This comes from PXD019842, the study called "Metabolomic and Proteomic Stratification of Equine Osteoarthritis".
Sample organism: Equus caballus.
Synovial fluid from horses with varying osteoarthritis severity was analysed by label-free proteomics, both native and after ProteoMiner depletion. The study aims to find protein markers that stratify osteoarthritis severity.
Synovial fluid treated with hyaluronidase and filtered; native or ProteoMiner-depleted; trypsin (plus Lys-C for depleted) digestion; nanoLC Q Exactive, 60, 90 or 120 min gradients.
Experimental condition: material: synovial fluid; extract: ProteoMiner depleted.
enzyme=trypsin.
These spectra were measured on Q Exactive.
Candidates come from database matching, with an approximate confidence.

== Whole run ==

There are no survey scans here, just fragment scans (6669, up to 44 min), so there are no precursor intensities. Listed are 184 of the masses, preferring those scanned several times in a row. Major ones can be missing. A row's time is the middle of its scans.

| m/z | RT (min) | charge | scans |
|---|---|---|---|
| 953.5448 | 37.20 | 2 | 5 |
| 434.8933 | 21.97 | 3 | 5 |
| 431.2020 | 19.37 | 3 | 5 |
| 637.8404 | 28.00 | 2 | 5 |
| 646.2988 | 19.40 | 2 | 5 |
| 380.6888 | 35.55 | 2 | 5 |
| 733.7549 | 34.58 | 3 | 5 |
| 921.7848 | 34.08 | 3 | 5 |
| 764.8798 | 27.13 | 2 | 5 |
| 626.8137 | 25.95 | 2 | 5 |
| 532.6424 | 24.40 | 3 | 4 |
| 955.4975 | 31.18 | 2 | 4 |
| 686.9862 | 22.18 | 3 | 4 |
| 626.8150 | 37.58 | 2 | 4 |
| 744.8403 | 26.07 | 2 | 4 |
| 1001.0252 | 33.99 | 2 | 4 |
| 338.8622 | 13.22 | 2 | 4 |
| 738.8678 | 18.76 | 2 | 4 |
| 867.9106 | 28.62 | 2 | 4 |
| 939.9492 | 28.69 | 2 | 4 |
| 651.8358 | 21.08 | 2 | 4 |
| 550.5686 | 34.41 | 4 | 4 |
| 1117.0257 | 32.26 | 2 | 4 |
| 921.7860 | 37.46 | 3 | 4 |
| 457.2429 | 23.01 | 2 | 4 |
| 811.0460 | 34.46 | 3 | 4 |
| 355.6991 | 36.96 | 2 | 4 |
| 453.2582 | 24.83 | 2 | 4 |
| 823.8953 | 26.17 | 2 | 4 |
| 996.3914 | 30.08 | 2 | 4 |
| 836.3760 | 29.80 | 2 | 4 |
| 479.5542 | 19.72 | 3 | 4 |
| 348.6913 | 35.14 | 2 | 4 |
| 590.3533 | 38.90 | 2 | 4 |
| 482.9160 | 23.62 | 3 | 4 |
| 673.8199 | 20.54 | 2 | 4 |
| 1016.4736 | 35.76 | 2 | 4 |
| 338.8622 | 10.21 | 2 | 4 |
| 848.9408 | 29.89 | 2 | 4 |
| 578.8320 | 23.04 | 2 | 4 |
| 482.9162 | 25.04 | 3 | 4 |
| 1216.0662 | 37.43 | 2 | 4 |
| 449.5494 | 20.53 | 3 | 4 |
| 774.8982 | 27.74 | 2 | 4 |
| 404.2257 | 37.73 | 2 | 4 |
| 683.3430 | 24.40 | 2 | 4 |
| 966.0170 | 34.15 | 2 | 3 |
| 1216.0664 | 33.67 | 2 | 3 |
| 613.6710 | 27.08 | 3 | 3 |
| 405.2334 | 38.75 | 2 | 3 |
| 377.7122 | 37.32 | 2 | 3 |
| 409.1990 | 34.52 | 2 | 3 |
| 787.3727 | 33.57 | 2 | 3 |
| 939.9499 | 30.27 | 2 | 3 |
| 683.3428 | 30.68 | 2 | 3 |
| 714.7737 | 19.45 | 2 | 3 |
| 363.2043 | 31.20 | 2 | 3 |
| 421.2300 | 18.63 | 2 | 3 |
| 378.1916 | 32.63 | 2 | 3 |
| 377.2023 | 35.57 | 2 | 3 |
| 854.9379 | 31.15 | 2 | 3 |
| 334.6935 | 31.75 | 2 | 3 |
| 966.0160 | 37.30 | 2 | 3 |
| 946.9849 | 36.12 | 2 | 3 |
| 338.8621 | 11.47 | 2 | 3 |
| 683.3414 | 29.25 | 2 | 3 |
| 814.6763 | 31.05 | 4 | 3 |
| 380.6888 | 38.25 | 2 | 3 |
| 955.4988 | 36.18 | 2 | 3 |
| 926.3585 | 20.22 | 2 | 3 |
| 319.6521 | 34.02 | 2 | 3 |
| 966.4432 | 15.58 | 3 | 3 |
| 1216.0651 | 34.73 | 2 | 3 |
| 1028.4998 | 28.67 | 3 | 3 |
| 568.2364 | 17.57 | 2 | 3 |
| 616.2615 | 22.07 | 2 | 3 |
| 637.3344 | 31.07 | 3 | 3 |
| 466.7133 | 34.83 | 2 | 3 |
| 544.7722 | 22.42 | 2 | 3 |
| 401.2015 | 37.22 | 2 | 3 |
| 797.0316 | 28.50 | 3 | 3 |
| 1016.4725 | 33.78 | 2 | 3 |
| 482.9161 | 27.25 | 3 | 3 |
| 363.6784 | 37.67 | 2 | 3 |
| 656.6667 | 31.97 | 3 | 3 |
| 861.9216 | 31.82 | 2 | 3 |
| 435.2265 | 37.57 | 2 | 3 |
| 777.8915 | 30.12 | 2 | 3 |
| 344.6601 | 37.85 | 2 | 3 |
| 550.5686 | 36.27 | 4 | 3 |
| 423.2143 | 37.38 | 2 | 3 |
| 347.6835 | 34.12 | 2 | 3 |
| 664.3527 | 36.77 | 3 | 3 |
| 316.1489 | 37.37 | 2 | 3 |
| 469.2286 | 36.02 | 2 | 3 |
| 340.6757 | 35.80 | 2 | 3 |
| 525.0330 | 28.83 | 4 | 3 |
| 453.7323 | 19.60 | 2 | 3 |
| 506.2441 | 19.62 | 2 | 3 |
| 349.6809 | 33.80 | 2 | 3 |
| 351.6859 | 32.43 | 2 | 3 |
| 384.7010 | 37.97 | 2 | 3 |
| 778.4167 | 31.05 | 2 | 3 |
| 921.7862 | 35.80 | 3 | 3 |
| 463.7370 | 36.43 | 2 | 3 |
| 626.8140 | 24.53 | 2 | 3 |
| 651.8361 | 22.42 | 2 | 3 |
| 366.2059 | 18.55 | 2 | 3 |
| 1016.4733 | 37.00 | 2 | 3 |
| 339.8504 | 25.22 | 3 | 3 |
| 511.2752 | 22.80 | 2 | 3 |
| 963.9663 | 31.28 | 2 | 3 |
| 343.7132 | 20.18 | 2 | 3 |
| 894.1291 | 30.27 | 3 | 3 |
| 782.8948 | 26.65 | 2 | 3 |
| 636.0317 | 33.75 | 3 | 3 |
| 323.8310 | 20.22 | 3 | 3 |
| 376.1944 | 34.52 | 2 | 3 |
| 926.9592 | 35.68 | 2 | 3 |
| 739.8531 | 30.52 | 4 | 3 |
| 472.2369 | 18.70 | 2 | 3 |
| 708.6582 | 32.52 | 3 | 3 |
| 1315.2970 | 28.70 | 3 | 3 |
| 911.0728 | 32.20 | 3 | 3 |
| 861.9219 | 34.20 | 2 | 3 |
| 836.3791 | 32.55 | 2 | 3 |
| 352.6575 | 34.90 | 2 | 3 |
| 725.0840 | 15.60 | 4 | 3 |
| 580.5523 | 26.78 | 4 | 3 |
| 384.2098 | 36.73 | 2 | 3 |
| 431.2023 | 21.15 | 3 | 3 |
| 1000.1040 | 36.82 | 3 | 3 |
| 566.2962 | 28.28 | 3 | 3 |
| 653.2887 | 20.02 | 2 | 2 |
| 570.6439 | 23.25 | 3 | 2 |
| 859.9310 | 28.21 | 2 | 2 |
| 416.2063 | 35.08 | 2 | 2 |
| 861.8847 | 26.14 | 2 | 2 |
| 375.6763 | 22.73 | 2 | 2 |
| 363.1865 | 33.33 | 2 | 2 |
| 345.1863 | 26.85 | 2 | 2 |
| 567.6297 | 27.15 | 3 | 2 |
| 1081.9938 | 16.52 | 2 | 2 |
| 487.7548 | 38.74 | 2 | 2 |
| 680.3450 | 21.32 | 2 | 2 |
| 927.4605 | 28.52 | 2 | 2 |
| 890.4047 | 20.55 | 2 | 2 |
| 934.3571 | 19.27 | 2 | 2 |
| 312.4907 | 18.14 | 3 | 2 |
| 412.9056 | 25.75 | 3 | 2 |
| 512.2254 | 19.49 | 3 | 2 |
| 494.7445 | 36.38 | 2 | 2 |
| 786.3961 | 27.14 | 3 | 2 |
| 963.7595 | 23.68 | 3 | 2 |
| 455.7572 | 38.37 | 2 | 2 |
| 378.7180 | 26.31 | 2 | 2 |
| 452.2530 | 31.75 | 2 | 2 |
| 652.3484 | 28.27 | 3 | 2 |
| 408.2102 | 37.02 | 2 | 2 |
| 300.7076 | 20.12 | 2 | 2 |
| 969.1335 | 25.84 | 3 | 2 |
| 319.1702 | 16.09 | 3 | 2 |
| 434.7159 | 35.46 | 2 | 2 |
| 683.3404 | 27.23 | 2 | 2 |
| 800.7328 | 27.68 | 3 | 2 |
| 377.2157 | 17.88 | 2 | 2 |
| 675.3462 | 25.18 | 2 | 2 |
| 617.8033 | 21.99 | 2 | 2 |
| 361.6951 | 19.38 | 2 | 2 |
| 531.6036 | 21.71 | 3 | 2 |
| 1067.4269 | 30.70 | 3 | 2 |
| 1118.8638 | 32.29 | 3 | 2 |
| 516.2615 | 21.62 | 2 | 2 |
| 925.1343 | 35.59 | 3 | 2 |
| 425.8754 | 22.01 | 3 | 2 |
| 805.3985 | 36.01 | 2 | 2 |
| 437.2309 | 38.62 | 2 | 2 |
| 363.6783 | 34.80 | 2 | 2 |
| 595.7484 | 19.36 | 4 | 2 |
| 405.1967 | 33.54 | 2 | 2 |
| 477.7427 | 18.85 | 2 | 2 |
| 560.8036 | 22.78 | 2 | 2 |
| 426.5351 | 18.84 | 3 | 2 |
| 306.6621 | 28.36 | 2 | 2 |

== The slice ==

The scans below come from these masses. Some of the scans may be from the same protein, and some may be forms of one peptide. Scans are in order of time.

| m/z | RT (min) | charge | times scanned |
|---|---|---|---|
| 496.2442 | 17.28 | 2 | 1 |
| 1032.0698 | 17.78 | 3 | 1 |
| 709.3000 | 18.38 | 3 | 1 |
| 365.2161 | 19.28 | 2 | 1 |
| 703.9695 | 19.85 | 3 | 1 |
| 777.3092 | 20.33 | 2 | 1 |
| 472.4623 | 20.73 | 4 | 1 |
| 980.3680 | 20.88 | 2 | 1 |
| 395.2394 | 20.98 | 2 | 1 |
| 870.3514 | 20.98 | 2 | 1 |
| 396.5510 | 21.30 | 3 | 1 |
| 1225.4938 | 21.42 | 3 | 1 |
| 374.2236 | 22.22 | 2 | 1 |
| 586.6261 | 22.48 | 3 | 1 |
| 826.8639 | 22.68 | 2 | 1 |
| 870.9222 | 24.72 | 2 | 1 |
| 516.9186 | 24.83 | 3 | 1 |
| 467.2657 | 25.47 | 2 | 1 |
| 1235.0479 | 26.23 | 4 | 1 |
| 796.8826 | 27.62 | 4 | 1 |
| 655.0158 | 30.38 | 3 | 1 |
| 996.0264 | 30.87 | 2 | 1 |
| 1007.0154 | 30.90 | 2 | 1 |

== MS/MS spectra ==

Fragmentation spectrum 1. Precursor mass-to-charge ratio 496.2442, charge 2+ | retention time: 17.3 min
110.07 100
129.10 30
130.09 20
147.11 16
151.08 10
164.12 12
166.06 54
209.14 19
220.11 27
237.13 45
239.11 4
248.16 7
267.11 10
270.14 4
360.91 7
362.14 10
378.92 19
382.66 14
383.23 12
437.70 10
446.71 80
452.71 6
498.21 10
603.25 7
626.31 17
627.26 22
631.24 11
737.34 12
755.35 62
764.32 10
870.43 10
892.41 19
Best match: VHENEITK + a sodium ion in place of a proton (+21.982 Da) (site open)
Reliability: 0.90
Next best: none close
Explained peaks:
mz,ion
110.07,imm. H
129.10,y1-H2O+
130.09,y1-NH3+
147.11,y1+
209.14,a2+
237.13,b2+
239.11,internal HE-CO
248.16,y2+
267.11,internal HE
437.70,y7-H2O++
446.71,y7++
603.25,a5+
626.31,y5+
631.24,b5+
737.34,y6-H2O+
755.35,y6+
892.41,y7+

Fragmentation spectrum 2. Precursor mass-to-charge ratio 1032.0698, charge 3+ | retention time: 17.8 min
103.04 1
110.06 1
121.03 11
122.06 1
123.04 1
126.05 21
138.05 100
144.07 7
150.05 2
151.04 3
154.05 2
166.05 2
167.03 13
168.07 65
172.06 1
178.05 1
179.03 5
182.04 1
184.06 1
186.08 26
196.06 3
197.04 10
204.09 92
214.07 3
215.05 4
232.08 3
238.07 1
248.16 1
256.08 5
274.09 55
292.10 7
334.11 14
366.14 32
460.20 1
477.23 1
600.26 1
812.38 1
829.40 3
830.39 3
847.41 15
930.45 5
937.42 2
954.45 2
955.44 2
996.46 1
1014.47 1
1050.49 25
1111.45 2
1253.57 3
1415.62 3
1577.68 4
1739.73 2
Best match: EGALNDTK carrying about 2246 Da of N-glycan of unsettled composition, taking the precursor as the M+1 isotope peak
Reliability: 0.90
Next best: none close
Explained peaks:
mz,ion
138.05,HexNAc fragment
144.07,HexNAc fragment
168.07,HexNAc-2H2O
186.08,HexNAc-H2O
204.09,HexNAc
248.16,y2+
274.09,NeuAc-H2O
292.10,NeuAc
366.14,HexHexNAc
460.20,y4-NH3+
477.23,y4+
600.26,b6+
847.41,Y0+
1050.49,Y1+
1253.57,Y2+
1415.62,Y3+
1577.68,Y4+
1739.73,Y5+

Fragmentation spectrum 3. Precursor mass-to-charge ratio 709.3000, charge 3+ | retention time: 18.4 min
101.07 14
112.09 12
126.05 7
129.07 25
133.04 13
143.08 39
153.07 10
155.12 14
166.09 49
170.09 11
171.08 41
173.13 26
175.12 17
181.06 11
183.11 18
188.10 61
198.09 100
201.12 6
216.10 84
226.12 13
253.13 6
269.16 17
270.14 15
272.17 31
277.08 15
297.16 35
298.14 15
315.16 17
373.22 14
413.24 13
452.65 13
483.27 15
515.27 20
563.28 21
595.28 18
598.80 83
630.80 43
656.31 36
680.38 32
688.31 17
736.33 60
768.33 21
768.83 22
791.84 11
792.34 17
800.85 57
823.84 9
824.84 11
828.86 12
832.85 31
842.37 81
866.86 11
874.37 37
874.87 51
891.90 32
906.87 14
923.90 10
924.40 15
Best match: NTVM(+15.99)EC(+57.02)DAC(+57.02)GM(+15.99)QPARTPR
Reliability: 0.99
Next best: none close
Explained peaks:
mz,ion
101.07,imm. Q
112.09,imm. R-NH3
133.04,imm. C(cam)
175.12,y1+
188.10,a2+
198.09,b2-H2O+
216.10,b2+
272.17,y2+
297.16,b3-H2O+
298.14,b3-NH3+
315.16,b3+
373.22,y3+
413.24,y7++
483.27,y9-CH4SO++
515.27,y9++
563.28,y10-CH4SO++
595.28,y10++
598.80,y11-CH4SO++
630.80,y11++
656.31,y12-CH4SO++
680.38,y6-NH3+
688.31,y12++
736.33,y13-CH4SO++
768.33,y13++
768.83,y13++ isotope
800.85,y14-CH4SO++
823.84,y14-H2O++
832.85,y14++

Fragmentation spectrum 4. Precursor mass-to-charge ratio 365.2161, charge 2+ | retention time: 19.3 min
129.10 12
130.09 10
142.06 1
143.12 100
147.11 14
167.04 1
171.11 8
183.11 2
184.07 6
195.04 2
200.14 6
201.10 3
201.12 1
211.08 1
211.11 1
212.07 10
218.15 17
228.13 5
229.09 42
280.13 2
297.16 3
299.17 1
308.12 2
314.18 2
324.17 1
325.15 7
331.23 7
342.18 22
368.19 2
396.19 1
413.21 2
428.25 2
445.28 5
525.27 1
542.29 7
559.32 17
Best match: GLNNLAK
Reliability: 0.99
Next best: none close
Explained peaks:
mz,ion
129.10,y1-H2O+
130.09,y1-NH3+
143.12,a2+
147.11,y1+
171.11,b2+
200.14,y2-H2O+
201.10,internal NN-CO
201.12,y2-NH3+
218.15,y2+
228.13,internal LN
229.09,internal NN
299.17,internal NLA
331.23,y3+
342.18,internal LNN
413.21,internal NNLA
428.25,y4-NH3+
445.28,y4+
542.29,y5-NH3+
559.32,y5+

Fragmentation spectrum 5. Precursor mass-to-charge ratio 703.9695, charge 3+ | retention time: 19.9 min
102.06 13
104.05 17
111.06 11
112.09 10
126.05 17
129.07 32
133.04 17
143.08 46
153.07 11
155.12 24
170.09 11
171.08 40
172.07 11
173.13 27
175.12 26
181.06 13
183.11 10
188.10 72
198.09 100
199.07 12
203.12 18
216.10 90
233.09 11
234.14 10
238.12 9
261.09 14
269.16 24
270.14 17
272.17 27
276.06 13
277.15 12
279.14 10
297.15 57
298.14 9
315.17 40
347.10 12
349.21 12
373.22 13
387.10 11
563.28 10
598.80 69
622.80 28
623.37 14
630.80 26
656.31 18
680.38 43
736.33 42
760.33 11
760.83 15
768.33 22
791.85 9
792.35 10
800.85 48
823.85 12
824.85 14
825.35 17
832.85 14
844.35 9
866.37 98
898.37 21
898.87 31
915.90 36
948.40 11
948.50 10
Relative to scan 3, the neutral mass is about 15.99 Da lighter. The peaks in common include that scan's b2+, b3+, y1+, y2+, y3+, y11++, y13++ and y14++.
Best match: NTVMEC(+57.02)DAC(+57.02)GM(+15.99)QPARTPR
Reliability: 0.90
Next best: NTVM(+15.99)EC(+57.02)DAC(+57.02)GMQPARTPR - 0.10
Too few site-determining ions to place the modification firmly.
Explained peaks under the best match:
mz,ion
102.06,imm. E
104.05,imm. M
112.09,imm. R-NH3
133.04,imm. C(cam)
175.12,y1+
188.10,a2+
198.09,b2-H2O+
199.07,b2-NH3+
216.10,b2+
272.17,y2+
297.15,b3-H2O+
298.14,b3-NH3+
315.17,b3+
347.10,internal C(+57.02)DA
349.21,y6++
373.22,y3+
598.80,y11-CH4SO++
630.80,y11++
680.38,y6-NH3+
736.33,y13-CH4SO++
768.33,y13++
800.85,y14-CH4SO++
823.85,y14-H2O++
832.85,y14++
866.37,y15-CH4SO++
898.37,y15++
898.87,y15++ isotope

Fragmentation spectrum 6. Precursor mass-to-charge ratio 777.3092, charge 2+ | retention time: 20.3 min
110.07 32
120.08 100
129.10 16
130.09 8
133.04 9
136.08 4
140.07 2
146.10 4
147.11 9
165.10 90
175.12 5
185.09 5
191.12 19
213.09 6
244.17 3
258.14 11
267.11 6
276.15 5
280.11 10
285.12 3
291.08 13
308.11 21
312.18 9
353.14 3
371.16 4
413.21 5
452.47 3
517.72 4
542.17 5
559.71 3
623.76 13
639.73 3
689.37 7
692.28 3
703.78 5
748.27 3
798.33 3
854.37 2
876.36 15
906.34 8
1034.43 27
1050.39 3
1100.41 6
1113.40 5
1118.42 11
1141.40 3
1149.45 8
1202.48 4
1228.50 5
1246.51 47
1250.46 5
Best match: unknown

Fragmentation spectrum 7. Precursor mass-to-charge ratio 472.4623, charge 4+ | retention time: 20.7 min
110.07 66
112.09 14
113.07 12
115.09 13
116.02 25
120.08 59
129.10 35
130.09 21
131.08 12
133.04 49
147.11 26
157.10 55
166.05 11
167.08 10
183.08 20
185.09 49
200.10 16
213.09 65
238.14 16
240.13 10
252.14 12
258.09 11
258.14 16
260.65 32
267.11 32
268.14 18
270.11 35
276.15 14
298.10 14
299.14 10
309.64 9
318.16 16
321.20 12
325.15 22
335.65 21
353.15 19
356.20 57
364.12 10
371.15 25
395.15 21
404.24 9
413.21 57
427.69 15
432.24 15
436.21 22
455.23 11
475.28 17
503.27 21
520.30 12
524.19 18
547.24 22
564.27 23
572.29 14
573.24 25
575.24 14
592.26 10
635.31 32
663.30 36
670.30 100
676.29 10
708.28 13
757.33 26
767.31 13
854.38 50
Best match: AQRFC(+57.02)PDGTPSPC(+57.02)HEK
Reliability: 0.99
Next best: none close
Explained peaks:
mz,ion
110.07,imm. H
112.09,imm. R-NH3
120.08,imm. F
129.10,y1-H2O+
130.09,y1-NH3+
133.04,imm. C(cam)
147.11,y1+
157.10,internal PS-CO
167.08,internal PS-H2O
183.08,b2-NH3+
185.09,internal PS
200.10,b2+
213.09,internal PD
252.14,b4++
258.09,internal C(+57.02)P
258.14,y2-H2O+
267.11,internal HE
270.11,internal PDG
276.15,y2+
298.10,internal C(+57.02)H
335.65,y5++
356.20,b3+
371.15,internal PDGT
395.15,internal PC(+57.02)H
413.21,y3+
427.69,y7++
432.24,internal QRF
475.28,a4+
503.27,b4+
524.19,internal PC(+57.02)HE
573.24,y4+
592.26,internal QRFC(+57.02)
635.31,a5+
663.30,b5+
670.30,y5+
708.28,internal PSPC(+57.02)HE
757.33,y6+
854.38,y7+

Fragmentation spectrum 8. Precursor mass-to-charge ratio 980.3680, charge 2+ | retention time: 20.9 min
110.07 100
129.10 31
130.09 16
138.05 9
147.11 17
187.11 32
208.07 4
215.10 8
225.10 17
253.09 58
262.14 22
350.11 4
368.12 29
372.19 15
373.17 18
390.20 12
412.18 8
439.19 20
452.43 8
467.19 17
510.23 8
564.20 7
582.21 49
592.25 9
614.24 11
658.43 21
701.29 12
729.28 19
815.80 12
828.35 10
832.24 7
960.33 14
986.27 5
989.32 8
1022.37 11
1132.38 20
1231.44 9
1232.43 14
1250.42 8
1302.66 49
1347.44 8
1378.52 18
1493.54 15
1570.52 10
Best match: DVDHDFVGDAC(+57.02)DSDQDK and a sodium ion in place of a proton (+21.982 Da), position not fixed by the fragments
Reliability: 0.90
Next best: none close
Explained peaks:
mz,ion
110.07,imm. H
129.10,y1-H2O+
130.09,y1-NH3+
147.11,y1+
187.11,a2+
215.10,b2+
225.10,internal DH-CO
253.09,internal DH
262.14,y2+
368.12,internal DHD
372.19,y3-H2O+
373.17,y3-NH3+
390.20,y3+
439.19,a4+
467.19,b4+
564.20,b5-H2O+
582.21,b5+
614.24,y5+
701.29,a6+
729.28,b6+
815.80,y14++
828.35,b7+
960.33,y8+
1132.38,y10+
1231.44,y11+
1378.52,y12+
1493.54,y13+
1570.52,b14+

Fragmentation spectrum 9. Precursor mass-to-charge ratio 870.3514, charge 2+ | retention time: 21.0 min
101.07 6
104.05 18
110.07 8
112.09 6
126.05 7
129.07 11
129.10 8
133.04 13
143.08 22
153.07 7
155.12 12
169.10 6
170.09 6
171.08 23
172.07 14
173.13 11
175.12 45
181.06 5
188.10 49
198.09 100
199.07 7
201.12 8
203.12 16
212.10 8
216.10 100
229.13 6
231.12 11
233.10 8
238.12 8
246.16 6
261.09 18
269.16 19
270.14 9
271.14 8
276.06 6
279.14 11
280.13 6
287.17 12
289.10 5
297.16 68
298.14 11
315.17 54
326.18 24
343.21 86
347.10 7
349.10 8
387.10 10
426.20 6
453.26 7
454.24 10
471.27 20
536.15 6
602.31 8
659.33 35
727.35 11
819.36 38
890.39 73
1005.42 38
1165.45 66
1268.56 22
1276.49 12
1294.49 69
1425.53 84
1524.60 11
Relative to scan 5, this peptide measures about 370.20 Da lighter. Shared peaks include that scan's b2+, b3+ and y1+.
Best match: NTVMEC(+57.02)DAC(+57.02)GMQPAR
Reliability: 0.99
Next best: none close
Explained peaks:
mz,ion
101.07,imm. Q
104.05,imm. M
112.09,imm. R-NH3
133.04,imm. C(cam)
169.10,internal PA
173.13,internal TV-CO
175.12,y1+
188.10,a2+
198.09,b2-H2O+
199.07,b2-NH3+
201.12,internal TV
203.12,internal VM-CO
216.10,b2+
229.13,y2-NH3+
231.12,internal VM
233.10,internal ME-CO
246.16,y2+
261.09,internal ME
276.06,internal C(+57.02)D
287.17,a3+
289.10,internal AC(+57.02)G
297.16,b3-H2O+
298.14,b3-NH3+
315.17,b3+
326.18,y3-NH3+
343.21,y3+
347.10,internal C(+57.02)DA
349.10,internal C(+57.02)GM
453.26,y4-H2O+
454.24,y4-NH3+
471.27,y4+
536.15,internal MEC(+57.02)D
602.31,y5+
659.33,y6+
819.36,y7+
890.39,y8+
1005.42,y9+
1165.45,y10+
1276.49,y11-H2O+
1294.49,y11+
1425.53,y12+
1524.60,y13+

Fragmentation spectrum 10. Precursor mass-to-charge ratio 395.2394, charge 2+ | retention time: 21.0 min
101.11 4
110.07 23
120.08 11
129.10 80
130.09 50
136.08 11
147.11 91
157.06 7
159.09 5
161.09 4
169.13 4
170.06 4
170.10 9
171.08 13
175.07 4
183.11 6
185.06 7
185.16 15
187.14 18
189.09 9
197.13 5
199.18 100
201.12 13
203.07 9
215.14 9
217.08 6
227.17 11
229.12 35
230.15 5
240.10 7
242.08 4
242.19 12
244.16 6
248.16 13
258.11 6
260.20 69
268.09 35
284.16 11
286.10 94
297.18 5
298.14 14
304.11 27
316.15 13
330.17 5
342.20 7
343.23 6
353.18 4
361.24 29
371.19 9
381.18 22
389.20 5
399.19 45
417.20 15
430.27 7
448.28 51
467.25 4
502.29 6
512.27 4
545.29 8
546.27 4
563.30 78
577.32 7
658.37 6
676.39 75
Best match: ILDSTLK
Reliability: 0.99
Next best: none close
Explained peaks:
mz,ion
101.11,imm. K
129.10,y1-H2O+
130.09,y1-NH3+
147.11,y1+
161.09,internal ST-CO
171.08,internal ST-H2O
175.07,internal DS-CO
185.06,internal DS-H2O
187.14,internal TL-CO
189.09,internal ST
197.13,internal TL-H2O
199.18,a2+
201.12,internal LD-CO
203.07,internal DS
215.14,internal TL
227.17,b2+
229.12,internal LD
242.19,y2-H2O+
260.20,y2+
286.10,internal DST-H2O
298.14,internal LDS-H2O
304.11,internal DST
316.15,internal LDS
342.20,b3+
343.23,y3-H2O+
361.24,y3+
417.20,internal LDST
430.27,y4-H2O+
448.28,y4+
512.27,b5-H2O+
545.29,y5-H2O+
546.27,y5-NH3+
563.30,y5+
658.37,y6-H2O+
676.39,y6+

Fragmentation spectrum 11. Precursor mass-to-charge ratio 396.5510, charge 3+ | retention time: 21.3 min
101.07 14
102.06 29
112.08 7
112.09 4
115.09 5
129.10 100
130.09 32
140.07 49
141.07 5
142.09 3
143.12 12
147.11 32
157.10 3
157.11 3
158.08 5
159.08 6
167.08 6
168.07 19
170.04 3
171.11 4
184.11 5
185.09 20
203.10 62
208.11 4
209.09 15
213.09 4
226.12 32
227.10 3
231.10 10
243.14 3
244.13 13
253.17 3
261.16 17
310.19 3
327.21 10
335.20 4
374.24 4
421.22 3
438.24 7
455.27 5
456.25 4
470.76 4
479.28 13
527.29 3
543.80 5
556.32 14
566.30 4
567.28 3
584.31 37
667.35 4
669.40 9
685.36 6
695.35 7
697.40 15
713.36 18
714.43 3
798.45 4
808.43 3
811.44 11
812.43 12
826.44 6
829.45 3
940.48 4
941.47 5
Best match: ERKAALQDEK
Reliability: 0.90
Next best: none close
Explained peaks:
mz,ion
101.07,imm. Q
102.06,a1+
112.09,imm. R-NH3
129.10,y1-H2O+
130.09,y1-NH3+
147.11,y1+
243.14,b4++
335.20,b6++
556.32,b5+
669.40,b6+

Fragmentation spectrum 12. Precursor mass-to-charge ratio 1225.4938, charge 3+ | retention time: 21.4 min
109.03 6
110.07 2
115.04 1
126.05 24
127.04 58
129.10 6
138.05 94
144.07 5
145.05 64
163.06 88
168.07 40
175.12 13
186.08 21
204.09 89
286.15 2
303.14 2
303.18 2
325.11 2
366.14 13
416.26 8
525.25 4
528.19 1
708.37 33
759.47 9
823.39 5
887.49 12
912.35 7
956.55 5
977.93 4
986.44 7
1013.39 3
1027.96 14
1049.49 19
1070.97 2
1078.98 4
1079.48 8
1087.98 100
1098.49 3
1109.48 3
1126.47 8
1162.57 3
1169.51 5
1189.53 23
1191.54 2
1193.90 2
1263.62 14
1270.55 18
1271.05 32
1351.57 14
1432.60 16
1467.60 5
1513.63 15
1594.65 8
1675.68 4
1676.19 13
Best match: YRC(+57.02)N(+1702.58)DTIPEDYEIQR
Reliability: 0.90
Next best: none close
Explained peaks:
mz,ion
138.05,HexNAc fragment
144.07,HexNAc fragment
168.07,HexNAc-2H2O
175.12,y1+
186.08,HexNAc-H2O
204.09,HexNAc
286.15,y2-NH3+
303.14,b2-NH3+
303.18,y2+
366.14,HexHexNAc
416.26,y3+
525.25,y8++
528.19,Hex2HexNAc
708.37,y5+
823.39,y6+
986.44,Y0++
1049.49,y8+
1087.98,Y1++
1162.57,y9+
1189.53,Y2++
1263.62,y10+
1270.55,Y3++
1271.05,Y3++ isotope
1351.57,Y4++
1432.60,Y5++

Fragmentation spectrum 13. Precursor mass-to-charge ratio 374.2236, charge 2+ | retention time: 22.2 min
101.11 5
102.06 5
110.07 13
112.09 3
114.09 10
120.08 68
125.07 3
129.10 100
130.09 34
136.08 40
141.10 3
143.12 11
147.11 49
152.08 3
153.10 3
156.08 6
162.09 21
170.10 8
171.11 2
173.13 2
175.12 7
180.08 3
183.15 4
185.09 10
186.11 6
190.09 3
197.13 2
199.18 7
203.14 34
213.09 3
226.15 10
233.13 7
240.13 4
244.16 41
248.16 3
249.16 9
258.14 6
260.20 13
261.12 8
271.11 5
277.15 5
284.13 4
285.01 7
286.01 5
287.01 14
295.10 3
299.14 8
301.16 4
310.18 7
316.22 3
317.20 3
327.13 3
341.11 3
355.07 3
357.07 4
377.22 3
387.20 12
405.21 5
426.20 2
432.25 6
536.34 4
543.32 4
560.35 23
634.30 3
Best match: GISFVPK
Reliability: 0.95
Next best: none close
Explained peaks:
mz,ion
101.11,imm. K
120.08,imm. F
129.10,y1-H2O+
130.09,y1-NH3+
143.12,a2+
147.11,y1+
153.10,b2-H2O+
171.11,b2+
226.15,y2-H2O+
240.13,b3-H2O+
244.16,y2+
258.14,b3+
377.22,a4+
387.20,b4-H2O+
405.21,b4+

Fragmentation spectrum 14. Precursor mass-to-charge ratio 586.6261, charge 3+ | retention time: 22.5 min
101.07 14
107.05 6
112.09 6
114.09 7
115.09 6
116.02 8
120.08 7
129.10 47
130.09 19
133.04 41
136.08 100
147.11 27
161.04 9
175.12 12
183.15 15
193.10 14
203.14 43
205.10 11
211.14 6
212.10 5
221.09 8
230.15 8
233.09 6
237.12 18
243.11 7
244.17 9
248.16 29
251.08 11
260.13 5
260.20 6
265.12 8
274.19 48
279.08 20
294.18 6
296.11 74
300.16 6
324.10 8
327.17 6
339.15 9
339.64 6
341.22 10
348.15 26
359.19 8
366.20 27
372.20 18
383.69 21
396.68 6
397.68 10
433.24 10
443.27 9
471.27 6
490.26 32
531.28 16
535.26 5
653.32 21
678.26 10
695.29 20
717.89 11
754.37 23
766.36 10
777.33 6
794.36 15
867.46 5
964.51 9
Best match: C(+57.02)YTNRVPLTYGGQTK
Reliability: 0.99
Next best: none close
Explained peaks:
mz,ion
101.07,imm. Q
112.09,imm. R-NH3
129.10,y1-H2O+
130.09,y1-NH3+
133.04,a1+
136.08,imm. Y
147.11,y1+
183.15,internal PL-CO
193.10,internal YG-CO
211.14,internal PL
221.09,internal YG
230.15,y2-H2O+
237.12,y5-NH3++
243.11,internal GGQ
248.16,y2+
265.12,internal YT
296.11,a2+
324.10,b2+
327.17,y6++
339.15,b5-H2O++
339.64,b5-NH3++
348.15,b5++
359.19,y3-NH3+
372.20,internal TNR
397.68,b6++
433.24,y4+
471.27,internal TNRV
490.26,y5+
535.26,internal YTNR
653.32,y6+
678.26,b5-NH3+
695.29,b5+
717.89,y13++
754.37,y7+
766.36,a6+
777.33,b6-NH3+
794.36,b6+
867.46,y8+
964.51,y9+

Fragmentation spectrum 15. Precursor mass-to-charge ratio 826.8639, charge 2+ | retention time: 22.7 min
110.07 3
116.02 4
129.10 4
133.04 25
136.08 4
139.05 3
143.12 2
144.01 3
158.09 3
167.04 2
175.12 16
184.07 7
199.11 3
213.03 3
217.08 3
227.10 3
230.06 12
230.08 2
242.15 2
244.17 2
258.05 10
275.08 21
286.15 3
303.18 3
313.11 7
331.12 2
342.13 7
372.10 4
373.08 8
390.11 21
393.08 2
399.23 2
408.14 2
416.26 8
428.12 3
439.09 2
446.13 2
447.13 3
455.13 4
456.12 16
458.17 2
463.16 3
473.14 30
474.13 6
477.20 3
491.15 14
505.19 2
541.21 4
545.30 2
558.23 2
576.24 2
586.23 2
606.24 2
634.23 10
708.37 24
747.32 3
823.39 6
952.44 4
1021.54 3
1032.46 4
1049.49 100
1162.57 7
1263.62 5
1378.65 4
Best match: C(+57.02)NDTIPEDYEIQR
Reliability: 0.99
Next best: none close
Explained peaks:
mz,ion
133.04,a1+
136.08,imm. Y
158.09,y1-NH3+
175.12,y1+
199.11,internal PE-CO
217.08,internal DT
227.10,internal PE
230.08,internal ND
242.15,internal IQ
258.05,b2-NH3+
275.08,b2+
286.15,y2-NH3+
303.18,y2+
313.11,internal NDT-H2O
331.12,internal NDT
342.13,internal PED
372.10,b3-H2O+
373.08,b3-NH3+
390.11,b3+
399.23,y3-NH3+
408.14,internal EDY
416.26,y3+
463.16,a4+
473.14,b4-H2O+
474.13,b4-NH3+
491.15,b4+
505.19,internal PEDY
545.30,y4+
586.23,b5-H2O+
634.23,internal PEDYE
708.37,y5+
747.32,internal PEDYEI
823.39,y6+
952.44,y7+
1032.46,y8-NH3+
1049.49,y8+
1162.57,y9+
1263.62,y10+
1378.65,y11+

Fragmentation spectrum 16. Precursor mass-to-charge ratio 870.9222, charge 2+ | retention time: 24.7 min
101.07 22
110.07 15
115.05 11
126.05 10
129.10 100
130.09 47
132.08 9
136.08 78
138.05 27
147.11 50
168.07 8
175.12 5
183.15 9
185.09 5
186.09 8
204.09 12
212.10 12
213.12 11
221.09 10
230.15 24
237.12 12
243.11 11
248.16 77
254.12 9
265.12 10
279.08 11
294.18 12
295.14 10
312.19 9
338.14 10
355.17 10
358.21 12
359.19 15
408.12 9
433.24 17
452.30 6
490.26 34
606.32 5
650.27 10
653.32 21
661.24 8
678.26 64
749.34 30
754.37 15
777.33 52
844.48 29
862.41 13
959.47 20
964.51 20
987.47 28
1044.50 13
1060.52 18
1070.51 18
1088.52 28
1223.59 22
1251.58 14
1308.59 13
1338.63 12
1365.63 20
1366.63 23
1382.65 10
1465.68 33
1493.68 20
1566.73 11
Compared with scan 14, this peptide measures about 17.03 Da lighter. Recurring here: scan 14's y1+, y2+, y4+, y5+, y6+, y7+ and y9+. Moved by the same mass: that scan's b5+ to 678.26, b6+ to 777.33.
Best match: C(+39.99)YTNRVPLTYGGQTK
Reliability: 0.70
Next best: none close
Explained peaks:
mz,ion
101.07,imm. Q
115.05,internal GG
129.10,y1-H2O+
130.09,y1-NH3+
136.08,imm. Y
147.11,y1+
186.09,internal GQ
221.09,internal YG
230.15,y2-H2O+
237.12,internal YT-CO
243.11,internal GGQ
248.16,y2+
265.12,internal YT
279.08,a2+
294.18,internal PLT-H2O
312.19,internal PLT
358.21,y3-H2O+
359.19,y3-NH3+
408.12,b3+
433.24,y4+
490.26,y5+
650.27,a5+
653.32,y6+
661.24,b5-NH3+
678.26,b5+
749.34,a6+
754.37,y7+
777.33,b6+
862.41,prec-NH3++
959.47,a8+
964.51,y9+
987.47,b8+
1060.52,a9+
1070.51,b9-H2O+
1088.52,b9+
1223.59,a10+
1251.58,b10+
1308.59,b11+
1365.63,b12+
1366.63,b12+ isotope
1465.68,a13+
1493.68,b13+

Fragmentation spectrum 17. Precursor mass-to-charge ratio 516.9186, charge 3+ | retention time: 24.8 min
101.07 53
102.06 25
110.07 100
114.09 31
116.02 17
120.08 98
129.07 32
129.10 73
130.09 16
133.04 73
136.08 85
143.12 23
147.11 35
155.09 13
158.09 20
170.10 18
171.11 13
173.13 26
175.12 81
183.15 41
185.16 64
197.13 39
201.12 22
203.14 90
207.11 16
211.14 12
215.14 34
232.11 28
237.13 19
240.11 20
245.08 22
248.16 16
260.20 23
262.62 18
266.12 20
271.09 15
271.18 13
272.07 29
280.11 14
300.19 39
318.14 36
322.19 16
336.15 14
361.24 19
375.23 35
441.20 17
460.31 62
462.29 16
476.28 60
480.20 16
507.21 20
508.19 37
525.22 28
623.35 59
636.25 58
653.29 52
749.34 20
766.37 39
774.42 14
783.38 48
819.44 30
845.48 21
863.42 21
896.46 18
Best match: QC(+57.02)VHQLC(+57.02)FTSLR
Reliability: 0.99
Next best: none close
Explained peaks:
mz,ion
101.07,a1+
110.07,imm. H
120.08,imm. F
133.04,imm. C(cam)
158.09,y1-NH3+
173.13,internal SL-CO
175.12,y1+
201.12,internal SL
237.13,internal VH
266.12,internal HQ
271.09,b2-H2O+
271.18,y2-NH3+
272.07,b2-NH3+
318.14,b5-H2O++
336.15,internal FTS
375.23,y3+
476.28,y4+
507.21,b4-H2O+
508.19,b4-NH3+
525.22,b4+
623.35,y5+
636.25,b5-NH3+
653.29,b5+
749.34,b6-NH3+
766.37,b6+
783.38,y6+
896.46,y7+

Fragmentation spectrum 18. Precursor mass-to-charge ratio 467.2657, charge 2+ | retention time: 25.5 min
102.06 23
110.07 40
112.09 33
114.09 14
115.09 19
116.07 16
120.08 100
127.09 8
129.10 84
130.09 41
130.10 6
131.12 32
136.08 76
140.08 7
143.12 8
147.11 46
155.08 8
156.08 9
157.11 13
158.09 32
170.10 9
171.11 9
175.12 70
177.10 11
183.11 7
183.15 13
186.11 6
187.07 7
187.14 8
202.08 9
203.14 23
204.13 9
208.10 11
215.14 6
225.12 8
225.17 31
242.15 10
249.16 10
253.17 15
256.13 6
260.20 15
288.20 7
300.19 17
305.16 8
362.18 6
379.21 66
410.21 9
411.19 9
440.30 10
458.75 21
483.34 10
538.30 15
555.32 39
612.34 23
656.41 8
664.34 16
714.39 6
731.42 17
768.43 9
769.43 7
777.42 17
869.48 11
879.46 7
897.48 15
Best match: RLGLDGFR
Reliability: 0.99
Next best: none close
Explained peaks:
mz,ion
112.09,imm. R-NH3
120.08,imm. F
157.11,y1-H2O+
158.09,y1-NH3+
175.12,y1+
253.17,b2-NH3+
305.16,y2-NH3+
362.18,y3-NH3+
379.21,y3+
440.30,b4+
458.75,prec-NH3++
538.30,b5-NH3+
555.32,b5+
612.34,b6+
664.34,y6+
777.42,y7+

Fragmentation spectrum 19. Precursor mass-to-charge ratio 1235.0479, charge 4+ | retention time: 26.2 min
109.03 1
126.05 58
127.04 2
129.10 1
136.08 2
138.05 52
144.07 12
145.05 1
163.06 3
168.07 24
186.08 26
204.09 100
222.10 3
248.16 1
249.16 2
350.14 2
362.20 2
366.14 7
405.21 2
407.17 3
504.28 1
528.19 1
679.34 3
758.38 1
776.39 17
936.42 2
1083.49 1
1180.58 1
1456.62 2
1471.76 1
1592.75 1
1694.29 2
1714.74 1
Best match: YIQVVYLHNNNISAVGSNDFC(+57.02)PPGYNTK plus an N-glycan near 1753 Da; its composition is open
Reliability: 0.90
Next best: none close
Explained peaks:
mz,ion
129.10,y1-H2O+
136.08,imm. Y
138.05,HexNAc fragment
144.07,HexNAc fragment
168.07,HexNAc-2H2O
186.08,HexNAc-H2O
204.09,HexNAc
248.16,y2+
249.16,a2+
362.20,y3+
366.14,HexHexNAc
405.21,b3+
504.28,b4+
528.19,Hex2HexNAc
679.34,y6+
758.38,y7-H2O+
776.39,y7+
936.42,y8+
1083.49,y9+
1456.62,y13+
1471.76,b12+
1592.75,Y0++
1694.29,Y1++

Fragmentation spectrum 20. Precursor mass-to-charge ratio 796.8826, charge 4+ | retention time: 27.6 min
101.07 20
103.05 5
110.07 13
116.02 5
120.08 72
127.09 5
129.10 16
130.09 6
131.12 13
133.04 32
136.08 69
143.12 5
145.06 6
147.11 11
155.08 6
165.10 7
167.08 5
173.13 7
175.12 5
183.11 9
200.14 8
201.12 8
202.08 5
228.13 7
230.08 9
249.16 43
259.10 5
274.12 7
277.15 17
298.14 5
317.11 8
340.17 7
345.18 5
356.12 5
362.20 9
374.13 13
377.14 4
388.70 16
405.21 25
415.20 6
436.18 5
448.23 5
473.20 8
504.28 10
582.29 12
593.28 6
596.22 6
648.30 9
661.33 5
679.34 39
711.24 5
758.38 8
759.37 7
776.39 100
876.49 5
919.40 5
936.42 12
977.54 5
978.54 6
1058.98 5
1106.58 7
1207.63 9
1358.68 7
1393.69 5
Best match: YIQVVYLHNNNISAVGSNDFC(+57.02)PPGYNTK
Reliability: 0.90
Next best: none close
Explained peaks:
mz,ion
101.07,imm. Q
110.07,imm. H
120.08,imm. F
127.09,internal PG-CO
129.10,y1-H2O+
130.09,y1-NH3+
133.04,imm. C(cam)
136.08,imm. Y
145.06,internal GS
147.11,y1+
155.08,internal PG
200.14,internal QV-CO
202.08,internal SN
228.13,internal QV
230.08,internal ND
249.16,a2+
259.10,internal GSN
277.15,b2+
317.11,internal SND
340.17,y6++
345.18,y3-NH3+
362.20,y3+
374.13,internal GSND
377.14,internal NDF
388.70,y7++
405.21,b3+
415.20,internal PPGY
436.18,internal GYNT
504.28,b4+
582.29,y5+
661.33,y6-H2O+
679.34,y6+
758.38,y7-H2O+
759.37,y7-NH3+
776.39,y7+
919.40,y8-NH3+
936.42,y8+
1358.68,b11+
Likely interfering peptide: VTDATETTITISWR [z=2] - y1+ 175.12, b2+ 201.12, y3+ 448.23, y7+ 876.49, y8+ 977.54, y9+ 1106.58, y10+ 1207.63, y12+ 1393.69

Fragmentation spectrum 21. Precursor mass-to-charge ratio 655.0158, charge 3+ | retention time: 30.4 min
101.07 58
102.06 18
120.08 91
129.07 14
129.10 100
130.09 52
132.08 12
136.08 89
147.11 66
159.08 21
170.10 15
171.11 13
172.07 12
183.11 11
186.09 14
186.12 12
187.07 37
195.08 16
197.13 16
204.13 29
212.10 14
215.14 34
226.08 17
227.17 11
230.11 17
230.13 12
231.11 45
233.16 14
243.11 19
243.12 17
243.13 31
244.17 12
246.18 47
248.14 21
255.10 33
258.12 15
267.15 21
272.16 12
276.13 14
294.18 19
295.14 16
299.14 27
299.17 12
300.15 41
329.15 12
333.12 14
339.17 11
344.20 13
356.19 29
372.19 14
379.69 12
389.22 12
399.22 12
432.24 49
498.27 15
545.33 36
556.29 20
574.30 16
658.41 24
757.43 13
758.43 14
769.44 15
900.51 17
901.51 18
Best match: QFLGQM(+15.99)TQLNQLLGEVK
Reliability: 0.99
Next best: none close
Explained peaks:
mz,ion
101.07,a1+
102.06,imm. E
120.08,imm. F
129.10,y1-H2O+
130.09,y1-NH3+
147.11,y1+
246.18,y2+
248.14,a2+
258.12,b2-H2O+
276.13,b2+
299.17,internal LGQ
300.15,internal LGE
333.12,internal GQM(+15.99)
356.19,internal QLN
372.19,b3-NH3+
389.22,b3+
399.22,internal LGEV
432.24,y4+
545.33,y5+
556.29,b5-H2O+
574.30,b5+
658.41,y6+
769.44,y7-NH3+
900.51,y8+
901.51,y8+ isotope

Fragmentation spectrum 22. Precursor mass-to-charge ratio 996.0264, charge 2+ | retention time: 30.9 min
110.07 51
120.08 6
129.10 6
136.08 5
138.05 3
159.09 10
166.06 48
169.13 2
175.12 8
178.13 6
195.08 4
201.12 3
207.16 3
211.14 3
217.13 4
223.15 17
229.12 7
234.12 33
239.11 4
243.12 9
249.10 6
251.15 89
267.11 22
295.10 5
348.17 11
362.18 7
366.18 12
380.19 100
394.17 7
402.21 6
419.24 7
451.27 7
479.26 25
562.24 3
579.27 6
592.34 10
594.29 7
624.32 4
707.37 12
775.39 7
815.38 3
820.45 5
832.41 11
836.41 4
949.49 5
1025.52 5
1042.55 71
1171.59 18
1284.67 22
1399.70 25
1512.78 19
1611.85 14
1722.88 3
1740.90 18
Best match: IHEVLDLEPLGPVC(+57.02)PFR
Reliability: 0.99
Next best: none close
Explained peaks:
mz,ion
110.07,imm. H
120.08,imm. F
175.12,y1+
201.12,internal EV-CO
211.14,internal PL
223.15,a2+
229.12,internal EV
239.11,internal HE-CO
249.10,internal HE-H2O
251.15,b2+
267.11,internal HE
348.17,internal HEV-H2O
362.18,b3-H2O+
366.18,internal HEV
380.19,b3+
402.21,y3-NH3+
419.24,y3+
451.27,a4+
479.26,b4+
562.24,y4-NH3+
579.27,y4+
592.34,b5+
624.32,internal PLGPVC(+57.02)
707.37,b6+
775.39,y6+
815.38,y7-NH3+
820.45,b7+
832.41,y7+
949.49,b8+
1025.52,y9-NH3+
1042.55,y9+
1171.59,y10+
1284.67,y11+
1399.70,y12+
1512.78,y13+
1611.85,y14+
1722.88,y15-H2O+
1740.90,y15+

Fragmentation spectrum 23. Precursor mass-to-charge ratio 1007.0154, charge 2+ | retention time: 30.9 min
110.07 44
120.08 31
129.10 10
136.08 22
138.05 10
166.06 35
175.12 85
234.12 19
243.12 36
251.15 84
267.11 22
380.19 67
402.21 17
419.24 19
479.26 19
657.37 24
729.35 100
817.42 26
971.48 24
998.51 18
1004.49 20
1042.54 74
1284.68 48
Best match: IHEVLDLEPLGPVC(+57.02)PFR + a sodium ion in place of a proton (+21.982 Da) (site open)
Reliability: 0.40
Next best: none close
Explained peaks:
mz,ion
110.07,imm. H
120.08,imm. F
175.12,y1+
251.15,b2+
267.11,internal HE
380.19,b3+
402.21,y3-NH3+
419.24,y3+
479.26,b4+
729.35,b6+
817.42,y14++
971.48,b8+
998.51,prec-NH3++
1042.54,y9+
1284.68,y11+

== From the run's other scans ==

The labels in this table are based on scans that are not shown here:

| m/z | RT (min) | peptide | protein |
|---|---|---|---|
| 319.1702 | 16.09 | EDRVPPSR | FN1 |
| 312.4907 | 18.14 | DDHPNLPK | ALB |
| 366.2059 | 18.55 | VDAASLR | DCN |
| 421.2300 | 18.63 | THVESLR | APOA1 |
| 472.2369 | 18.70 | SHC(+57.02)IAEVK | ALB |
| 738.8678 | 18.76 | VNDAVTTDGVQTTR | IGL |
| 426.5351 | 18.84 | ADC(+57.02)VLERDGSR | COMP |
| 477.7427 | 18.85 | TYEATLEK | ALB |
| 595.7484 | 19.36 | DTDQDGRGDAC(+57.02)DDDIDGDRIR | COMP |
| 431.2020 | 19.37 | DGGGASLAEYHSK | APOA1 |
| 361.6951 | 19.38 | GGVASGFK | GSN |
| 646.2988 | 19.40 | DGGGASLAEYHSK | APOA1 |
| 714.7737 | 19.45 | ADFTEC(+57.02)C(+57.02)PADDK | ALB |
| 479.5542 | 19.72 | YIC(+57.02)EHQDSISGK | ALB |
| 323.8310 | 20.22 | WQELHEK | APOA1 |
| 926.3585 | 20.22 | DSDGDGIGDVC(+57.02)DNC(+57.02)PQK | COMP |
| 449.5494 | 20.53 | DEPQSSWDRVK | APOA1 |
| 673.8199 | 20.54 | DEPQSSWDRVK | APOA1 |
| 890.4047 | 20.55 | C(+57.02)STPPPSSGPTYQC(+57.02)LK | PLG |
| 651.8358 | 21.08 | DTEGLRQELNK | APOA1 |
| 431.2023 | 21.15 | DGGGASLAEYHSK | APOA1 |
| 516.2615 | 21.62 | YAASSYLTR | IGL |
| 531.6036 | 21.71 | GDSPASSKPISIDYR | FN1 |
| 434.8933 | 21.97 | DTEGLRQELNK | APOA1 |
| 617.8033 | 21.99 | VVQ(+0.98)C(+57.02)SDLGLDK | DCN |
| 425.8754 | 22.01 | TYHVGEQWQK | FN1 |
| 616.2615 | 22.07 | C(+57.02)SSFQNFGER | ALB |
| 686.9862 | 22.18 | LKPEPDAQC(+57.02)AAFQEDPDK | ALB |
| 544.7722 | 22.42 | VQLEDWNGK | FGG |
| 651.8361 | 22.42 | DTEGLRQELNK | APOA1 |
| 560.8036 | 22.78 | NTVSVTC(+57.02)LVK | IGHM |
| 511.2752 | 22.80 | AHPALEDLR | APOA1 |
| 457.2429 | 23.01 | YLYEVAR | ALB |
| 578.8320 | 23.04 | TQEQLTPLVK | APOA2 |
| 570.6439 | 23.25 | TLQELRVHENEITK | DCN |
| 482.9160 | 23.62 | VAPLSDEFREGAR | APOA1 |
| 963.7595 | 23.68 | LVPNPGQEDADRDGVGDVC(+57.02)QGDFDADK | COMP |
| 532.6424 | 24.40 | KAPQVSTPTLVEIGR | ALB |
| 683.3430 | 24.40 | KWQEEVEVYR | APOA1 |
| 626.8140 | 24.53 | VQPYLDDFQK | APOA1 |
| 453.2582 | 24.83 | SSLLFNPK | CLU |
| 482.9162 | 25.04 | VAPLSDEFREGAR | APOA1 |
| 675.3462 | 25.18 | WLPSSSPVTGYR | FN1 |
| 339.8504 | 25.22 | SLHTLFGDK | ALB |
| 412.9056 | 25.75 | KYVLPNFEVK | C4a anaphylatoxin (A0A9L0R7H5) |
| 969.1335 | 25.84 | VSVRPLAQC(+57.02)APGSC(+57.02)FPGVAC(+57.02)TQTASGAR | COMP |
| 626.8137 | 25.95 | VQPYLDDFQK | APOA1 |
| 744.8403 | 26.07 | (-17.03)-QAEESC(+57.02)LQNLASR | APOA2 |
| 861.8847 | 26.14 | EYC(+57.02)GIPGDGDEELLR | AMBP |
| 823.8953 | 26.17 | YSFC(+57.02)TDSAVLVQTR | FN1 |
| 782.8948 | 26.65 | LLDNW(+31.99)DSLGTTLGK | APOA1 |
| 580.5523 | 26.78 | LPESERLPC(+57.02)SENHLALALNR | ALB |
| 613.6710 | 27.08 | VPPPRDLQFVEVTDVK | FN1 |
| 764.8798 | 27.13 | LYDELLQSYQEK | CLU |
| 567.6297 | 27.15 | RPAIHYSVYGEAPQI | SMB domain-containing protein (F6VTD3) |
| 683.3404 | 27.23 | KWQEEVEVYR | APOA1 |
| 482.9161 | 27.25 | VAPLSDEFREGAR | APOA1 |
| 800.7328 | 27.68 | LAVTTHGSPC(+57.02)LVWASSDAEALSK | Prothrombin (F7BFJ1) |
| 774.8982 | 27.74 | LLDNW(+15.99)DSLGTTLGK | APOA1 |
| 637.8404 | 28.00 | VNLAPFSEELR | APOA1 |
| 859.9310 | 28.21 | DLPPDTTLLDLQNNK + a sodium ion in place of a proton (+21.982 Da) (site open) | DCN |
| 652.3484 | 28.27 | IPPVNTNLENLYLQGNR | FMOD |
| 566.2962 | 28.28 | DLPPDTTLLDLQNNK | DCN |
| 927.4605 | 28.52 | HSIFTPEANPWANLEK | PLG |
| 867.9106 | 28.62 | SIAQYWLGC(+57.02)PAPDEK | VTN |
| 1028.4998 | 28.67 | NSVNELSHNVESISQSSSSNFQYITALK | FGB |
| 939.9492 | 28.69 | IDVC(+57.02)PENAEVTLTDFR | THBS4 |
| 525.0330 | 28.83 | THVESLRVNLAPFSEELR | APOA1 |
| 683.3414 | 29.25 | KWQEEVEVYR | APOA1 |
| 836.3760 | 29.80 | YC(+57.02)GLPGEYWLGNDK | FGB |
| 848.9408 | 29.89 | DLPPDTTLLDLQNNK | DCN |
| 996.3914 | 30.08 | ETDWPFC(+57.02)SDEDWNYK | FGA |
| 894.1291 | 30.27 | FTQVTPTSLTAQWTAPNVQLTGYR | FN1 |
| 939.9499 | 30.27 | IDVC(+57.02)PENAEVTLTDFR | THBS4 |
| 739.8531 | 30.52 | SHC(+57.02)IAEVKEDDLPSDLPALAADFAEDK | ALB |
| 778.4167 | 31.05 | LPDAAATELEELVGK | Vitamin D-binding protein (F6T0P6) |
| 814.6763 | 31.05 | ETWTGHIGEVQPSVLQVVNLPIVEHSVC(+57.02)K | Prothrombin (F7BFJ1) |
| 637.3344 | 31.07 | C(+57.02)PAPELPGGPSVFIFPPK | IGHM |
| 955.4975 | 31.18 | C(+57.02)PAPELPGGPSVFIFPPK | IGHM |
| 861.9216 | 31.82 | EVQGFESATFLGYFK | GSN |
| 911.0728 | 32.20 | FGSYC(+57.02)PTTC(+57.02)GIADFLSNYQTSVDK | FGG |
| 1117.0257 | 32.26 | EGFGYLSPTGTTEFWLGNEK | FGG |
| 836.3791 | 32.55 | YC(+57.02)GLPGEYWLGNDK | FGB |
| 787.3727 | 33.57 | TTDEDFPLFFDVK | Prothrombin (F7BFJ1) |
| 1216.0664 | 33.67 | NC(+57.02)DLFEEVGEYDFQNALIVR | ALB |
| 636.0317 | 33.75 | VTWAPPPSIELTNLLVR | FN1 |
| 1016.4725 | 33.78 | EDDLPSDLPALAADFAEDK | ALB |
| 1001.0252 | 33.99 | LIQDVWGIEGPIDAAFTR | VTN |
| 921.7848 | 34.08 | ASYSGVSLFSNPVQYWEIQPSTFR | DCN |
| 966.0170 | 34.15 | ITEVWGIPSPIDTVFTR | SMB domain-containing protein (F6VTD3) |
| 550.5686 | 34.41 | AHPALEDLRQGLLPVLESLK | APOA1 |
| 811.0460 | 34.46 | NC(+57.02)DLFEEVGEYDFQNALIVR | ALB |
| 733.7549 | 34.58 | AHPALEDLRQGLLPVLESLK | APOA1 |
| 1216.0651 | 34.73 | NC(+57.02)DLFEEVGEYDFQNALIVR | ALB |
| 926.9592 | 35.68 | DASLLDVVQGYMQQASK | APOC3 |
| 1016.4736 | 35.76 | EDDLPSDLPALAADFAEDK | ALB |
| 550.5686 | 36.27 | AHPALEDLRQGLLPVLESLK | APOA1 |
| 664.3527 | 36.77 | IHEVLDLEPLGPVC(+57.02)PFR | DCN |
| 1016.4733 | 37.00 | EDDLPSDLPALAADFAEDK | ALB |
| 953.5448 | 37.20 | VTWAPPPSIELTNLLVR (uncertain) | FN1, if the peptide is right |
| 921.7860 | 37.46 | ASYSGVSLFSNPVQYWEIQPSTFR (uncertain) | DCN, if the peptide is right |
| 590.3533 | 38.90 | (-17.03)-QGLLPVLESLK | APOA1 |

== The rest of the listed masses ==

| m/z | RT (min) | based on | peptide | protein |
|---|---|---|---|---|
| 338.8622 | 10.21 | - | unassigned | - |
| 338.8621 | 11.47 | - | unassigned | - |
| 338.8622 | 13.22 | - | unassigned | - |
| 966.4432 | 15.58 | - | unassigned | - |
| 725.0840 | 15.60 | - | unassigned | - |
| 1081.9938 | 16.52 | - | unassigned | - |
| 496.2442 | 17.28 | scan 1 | VHENEITK with a sodium ion in place of a proton (+21.982 Da); the site is not settled | DCN |
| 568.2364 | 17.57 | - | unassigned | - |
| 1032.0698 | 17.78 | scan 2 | EGALNDTK plus an N-glycan near 2246 Da; its composition is open, taking the precursor as the M+1 isotope peak | CLU |
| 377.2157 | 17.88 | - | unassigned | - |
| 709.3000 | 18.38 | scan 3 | NTVM(+15.99)EC(+57.02)DAC(+57.02)GM(+15.99)QPARTPR | COMP |
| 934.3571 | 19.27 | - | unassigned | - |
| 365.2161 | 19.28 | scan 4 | GLNNLAK | DCN |
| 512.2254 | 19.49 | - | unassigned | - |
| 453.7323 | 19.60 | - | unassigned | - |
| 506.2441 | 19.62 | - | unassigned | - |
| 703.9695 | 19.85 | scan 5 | NTVMEC(+57.02)DAC(+57.02)GM(+15.99)QPARTPR (site uncertain) | COMP |
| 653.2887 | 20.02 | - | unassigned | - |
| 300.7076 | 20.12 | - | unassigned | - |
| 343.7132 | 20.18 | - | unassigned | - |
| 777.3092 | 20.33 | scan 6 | unassigned | - |
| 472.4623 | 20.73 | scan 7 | AQRFC(+57.02)PDGTPSPC(+57.02)HEK | COMP |
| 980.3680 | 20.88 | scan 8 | DVDHDFVGDAC(+57.02)DSDQDK and a sodium ion in place of a proton (+21.982 Da), position not fixed by the fragments | COMP |
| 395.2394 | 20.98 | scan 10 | ILDSTLK | Vitamin D-binding protein (F6T0P6) |
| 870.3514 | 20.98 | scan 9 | NTVMEC(+57.02)DAC(+57.02)GMQPAR | COMP |
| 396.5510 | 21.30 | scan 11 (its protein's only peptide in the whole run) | ERKAALQDEK | Cytochrome P450 family 4 subfamily B member 1 (A0A5F5PH14) (rests on one peptide) |
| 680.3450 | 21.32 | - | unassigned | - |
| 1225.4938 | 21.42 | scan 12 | YRC(+57.02)N(+1702.58)DTIPEDYEIQR | COMP |
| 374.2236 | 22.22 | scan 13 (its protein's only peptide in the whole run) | GISFVPK | FLNA (rests on one peptide) |
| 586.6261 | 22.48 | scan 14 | C(+57.02)YTNRVPLTYGGQTK | Joining chain of multimeric IgA and IgM (A0A9L0RV55) |
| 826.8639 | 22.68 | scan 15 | C(+57.02)NDTIPEDYEIQR | COMP |
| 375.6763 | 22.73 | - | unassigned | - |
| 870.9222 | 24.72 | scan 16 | C(+39.99)YTNRVPLTYGGQTK (uncertain) | Joining chain of multimeric IgA and IgM (A0A9L0RV55), if the peptide is right |
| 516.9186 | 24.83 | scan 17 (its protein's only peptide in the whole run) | QC(+57.02)VHQLC(+57.02)FTSLR | MFAP5 (rests on one peptide) |
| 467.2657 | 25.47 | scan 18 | RLGLDGFR | LYZ |
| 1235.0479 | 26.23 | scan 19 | YIQVVYLHNNNISAVGSNDFC(+57.02)PPGYNTK, glycosylated (about 1753 Da of glycan, composition uncertain) | DCN |
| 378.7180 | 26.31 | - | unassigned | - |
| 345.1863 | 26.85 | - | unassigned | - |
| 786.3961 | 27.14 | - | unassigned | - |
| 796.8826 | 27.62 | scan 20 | YIQVVYLHNNNISAVGSNDFC(+57.02)PPGYNTK | DCN |
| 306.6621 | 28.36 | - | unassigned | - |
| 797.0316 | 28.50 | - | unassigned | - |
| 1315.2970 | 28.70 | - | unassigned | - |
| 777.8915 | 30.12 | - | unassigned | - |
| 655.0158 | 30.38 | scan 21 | QFLGQM(+15.99)TQLNQLLGEVK | THBS4 |
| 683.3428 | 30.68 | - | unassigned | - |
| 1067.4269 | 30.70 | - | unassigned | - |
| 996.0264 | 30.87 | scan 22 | IHEVLDLEPLGPVC(+57.02)PFR | DCN |
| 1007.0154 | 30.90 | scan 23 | IHEVLDLEPLGPVC(+57.02)PFR with a sodium ion in place of a proton (+21.982 Da) (unlocalised) (only a guess) | DCN, if the peptide is right |
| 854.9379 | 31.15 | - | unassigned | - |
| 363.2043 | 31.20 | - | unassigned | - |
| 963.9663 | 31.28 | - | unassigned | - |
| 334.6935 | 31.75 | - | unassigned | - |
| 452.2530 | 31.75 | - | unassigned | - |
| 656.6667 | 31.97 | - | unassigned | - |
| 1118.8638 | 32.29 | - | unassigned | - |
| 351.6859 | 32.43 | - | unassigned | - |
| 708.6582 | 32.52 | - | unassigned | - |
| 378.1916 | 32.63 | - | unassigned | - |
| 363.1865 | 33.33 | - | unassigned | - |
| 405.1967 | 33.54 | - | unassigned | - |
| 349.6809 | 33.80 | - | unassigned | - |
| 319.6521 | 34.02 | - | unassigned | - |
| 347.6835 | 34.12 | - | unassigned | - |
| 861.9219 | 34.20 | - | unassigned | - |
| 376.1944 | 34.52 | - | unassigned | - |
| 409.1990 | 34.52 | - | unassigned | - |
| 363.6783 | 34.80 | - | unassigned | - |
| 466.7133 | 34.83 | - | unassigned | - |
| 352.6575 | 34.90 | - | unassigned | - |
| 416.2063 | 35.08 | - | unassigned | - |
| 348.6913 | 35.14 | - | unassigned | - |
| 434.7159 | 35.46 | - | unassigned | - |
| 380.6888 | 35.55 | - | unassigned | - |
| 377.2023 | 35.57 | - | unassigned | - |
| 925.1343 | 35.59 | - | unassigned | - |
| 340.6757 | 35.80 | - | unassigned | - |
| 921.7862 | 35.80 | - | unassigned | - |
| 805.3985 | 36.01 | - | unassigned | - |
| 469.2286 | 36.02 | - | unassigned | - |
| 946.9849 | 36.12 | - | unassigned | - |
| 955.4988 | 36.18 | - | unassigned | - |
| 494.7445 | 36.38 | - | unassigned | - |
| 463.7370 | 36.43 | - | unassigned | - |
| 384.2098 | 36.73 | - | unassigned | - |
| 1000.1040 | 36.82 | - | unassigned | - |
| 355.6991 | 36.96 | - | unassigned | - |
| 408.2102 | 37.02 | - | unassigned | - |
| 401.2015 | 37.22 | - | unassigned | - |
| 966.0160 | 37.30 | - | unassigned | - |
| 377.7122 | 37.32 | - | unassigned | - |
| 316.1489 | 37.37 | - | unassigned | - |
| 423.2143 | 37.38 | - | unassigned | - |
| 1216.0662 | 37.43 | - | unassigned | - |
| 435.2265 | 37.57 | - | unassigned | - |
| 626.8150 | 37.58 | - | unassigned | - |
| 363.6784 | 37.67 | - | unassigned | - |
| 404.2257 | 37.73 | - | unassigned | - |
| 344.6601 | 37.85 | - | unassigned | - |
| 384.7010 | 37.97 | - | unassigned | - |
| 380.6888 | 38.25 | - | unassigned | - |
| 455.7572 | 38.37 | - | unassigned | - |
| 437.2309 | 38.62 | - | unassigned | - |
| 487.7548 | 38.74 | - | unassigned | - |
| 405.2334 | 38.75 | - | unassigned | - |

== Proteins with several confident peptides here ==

- Scans 1, 4, 19, 20 and 22: 4 peptides of Decorin (DCN, O46542). These scans cover residues 42-58, 158-165, 244-250 and 294-321 of its 360 residues. Scan 23 may belong here too.
- Scans 3, 5, 7, 8, 9, 12 and 15: 6 peptides of Cartilage oligomeric matrix protein (COMP, F6U3D3). These scans cover residues 69-86, 229-244, 424-440 and 743-757 of its 761 residues.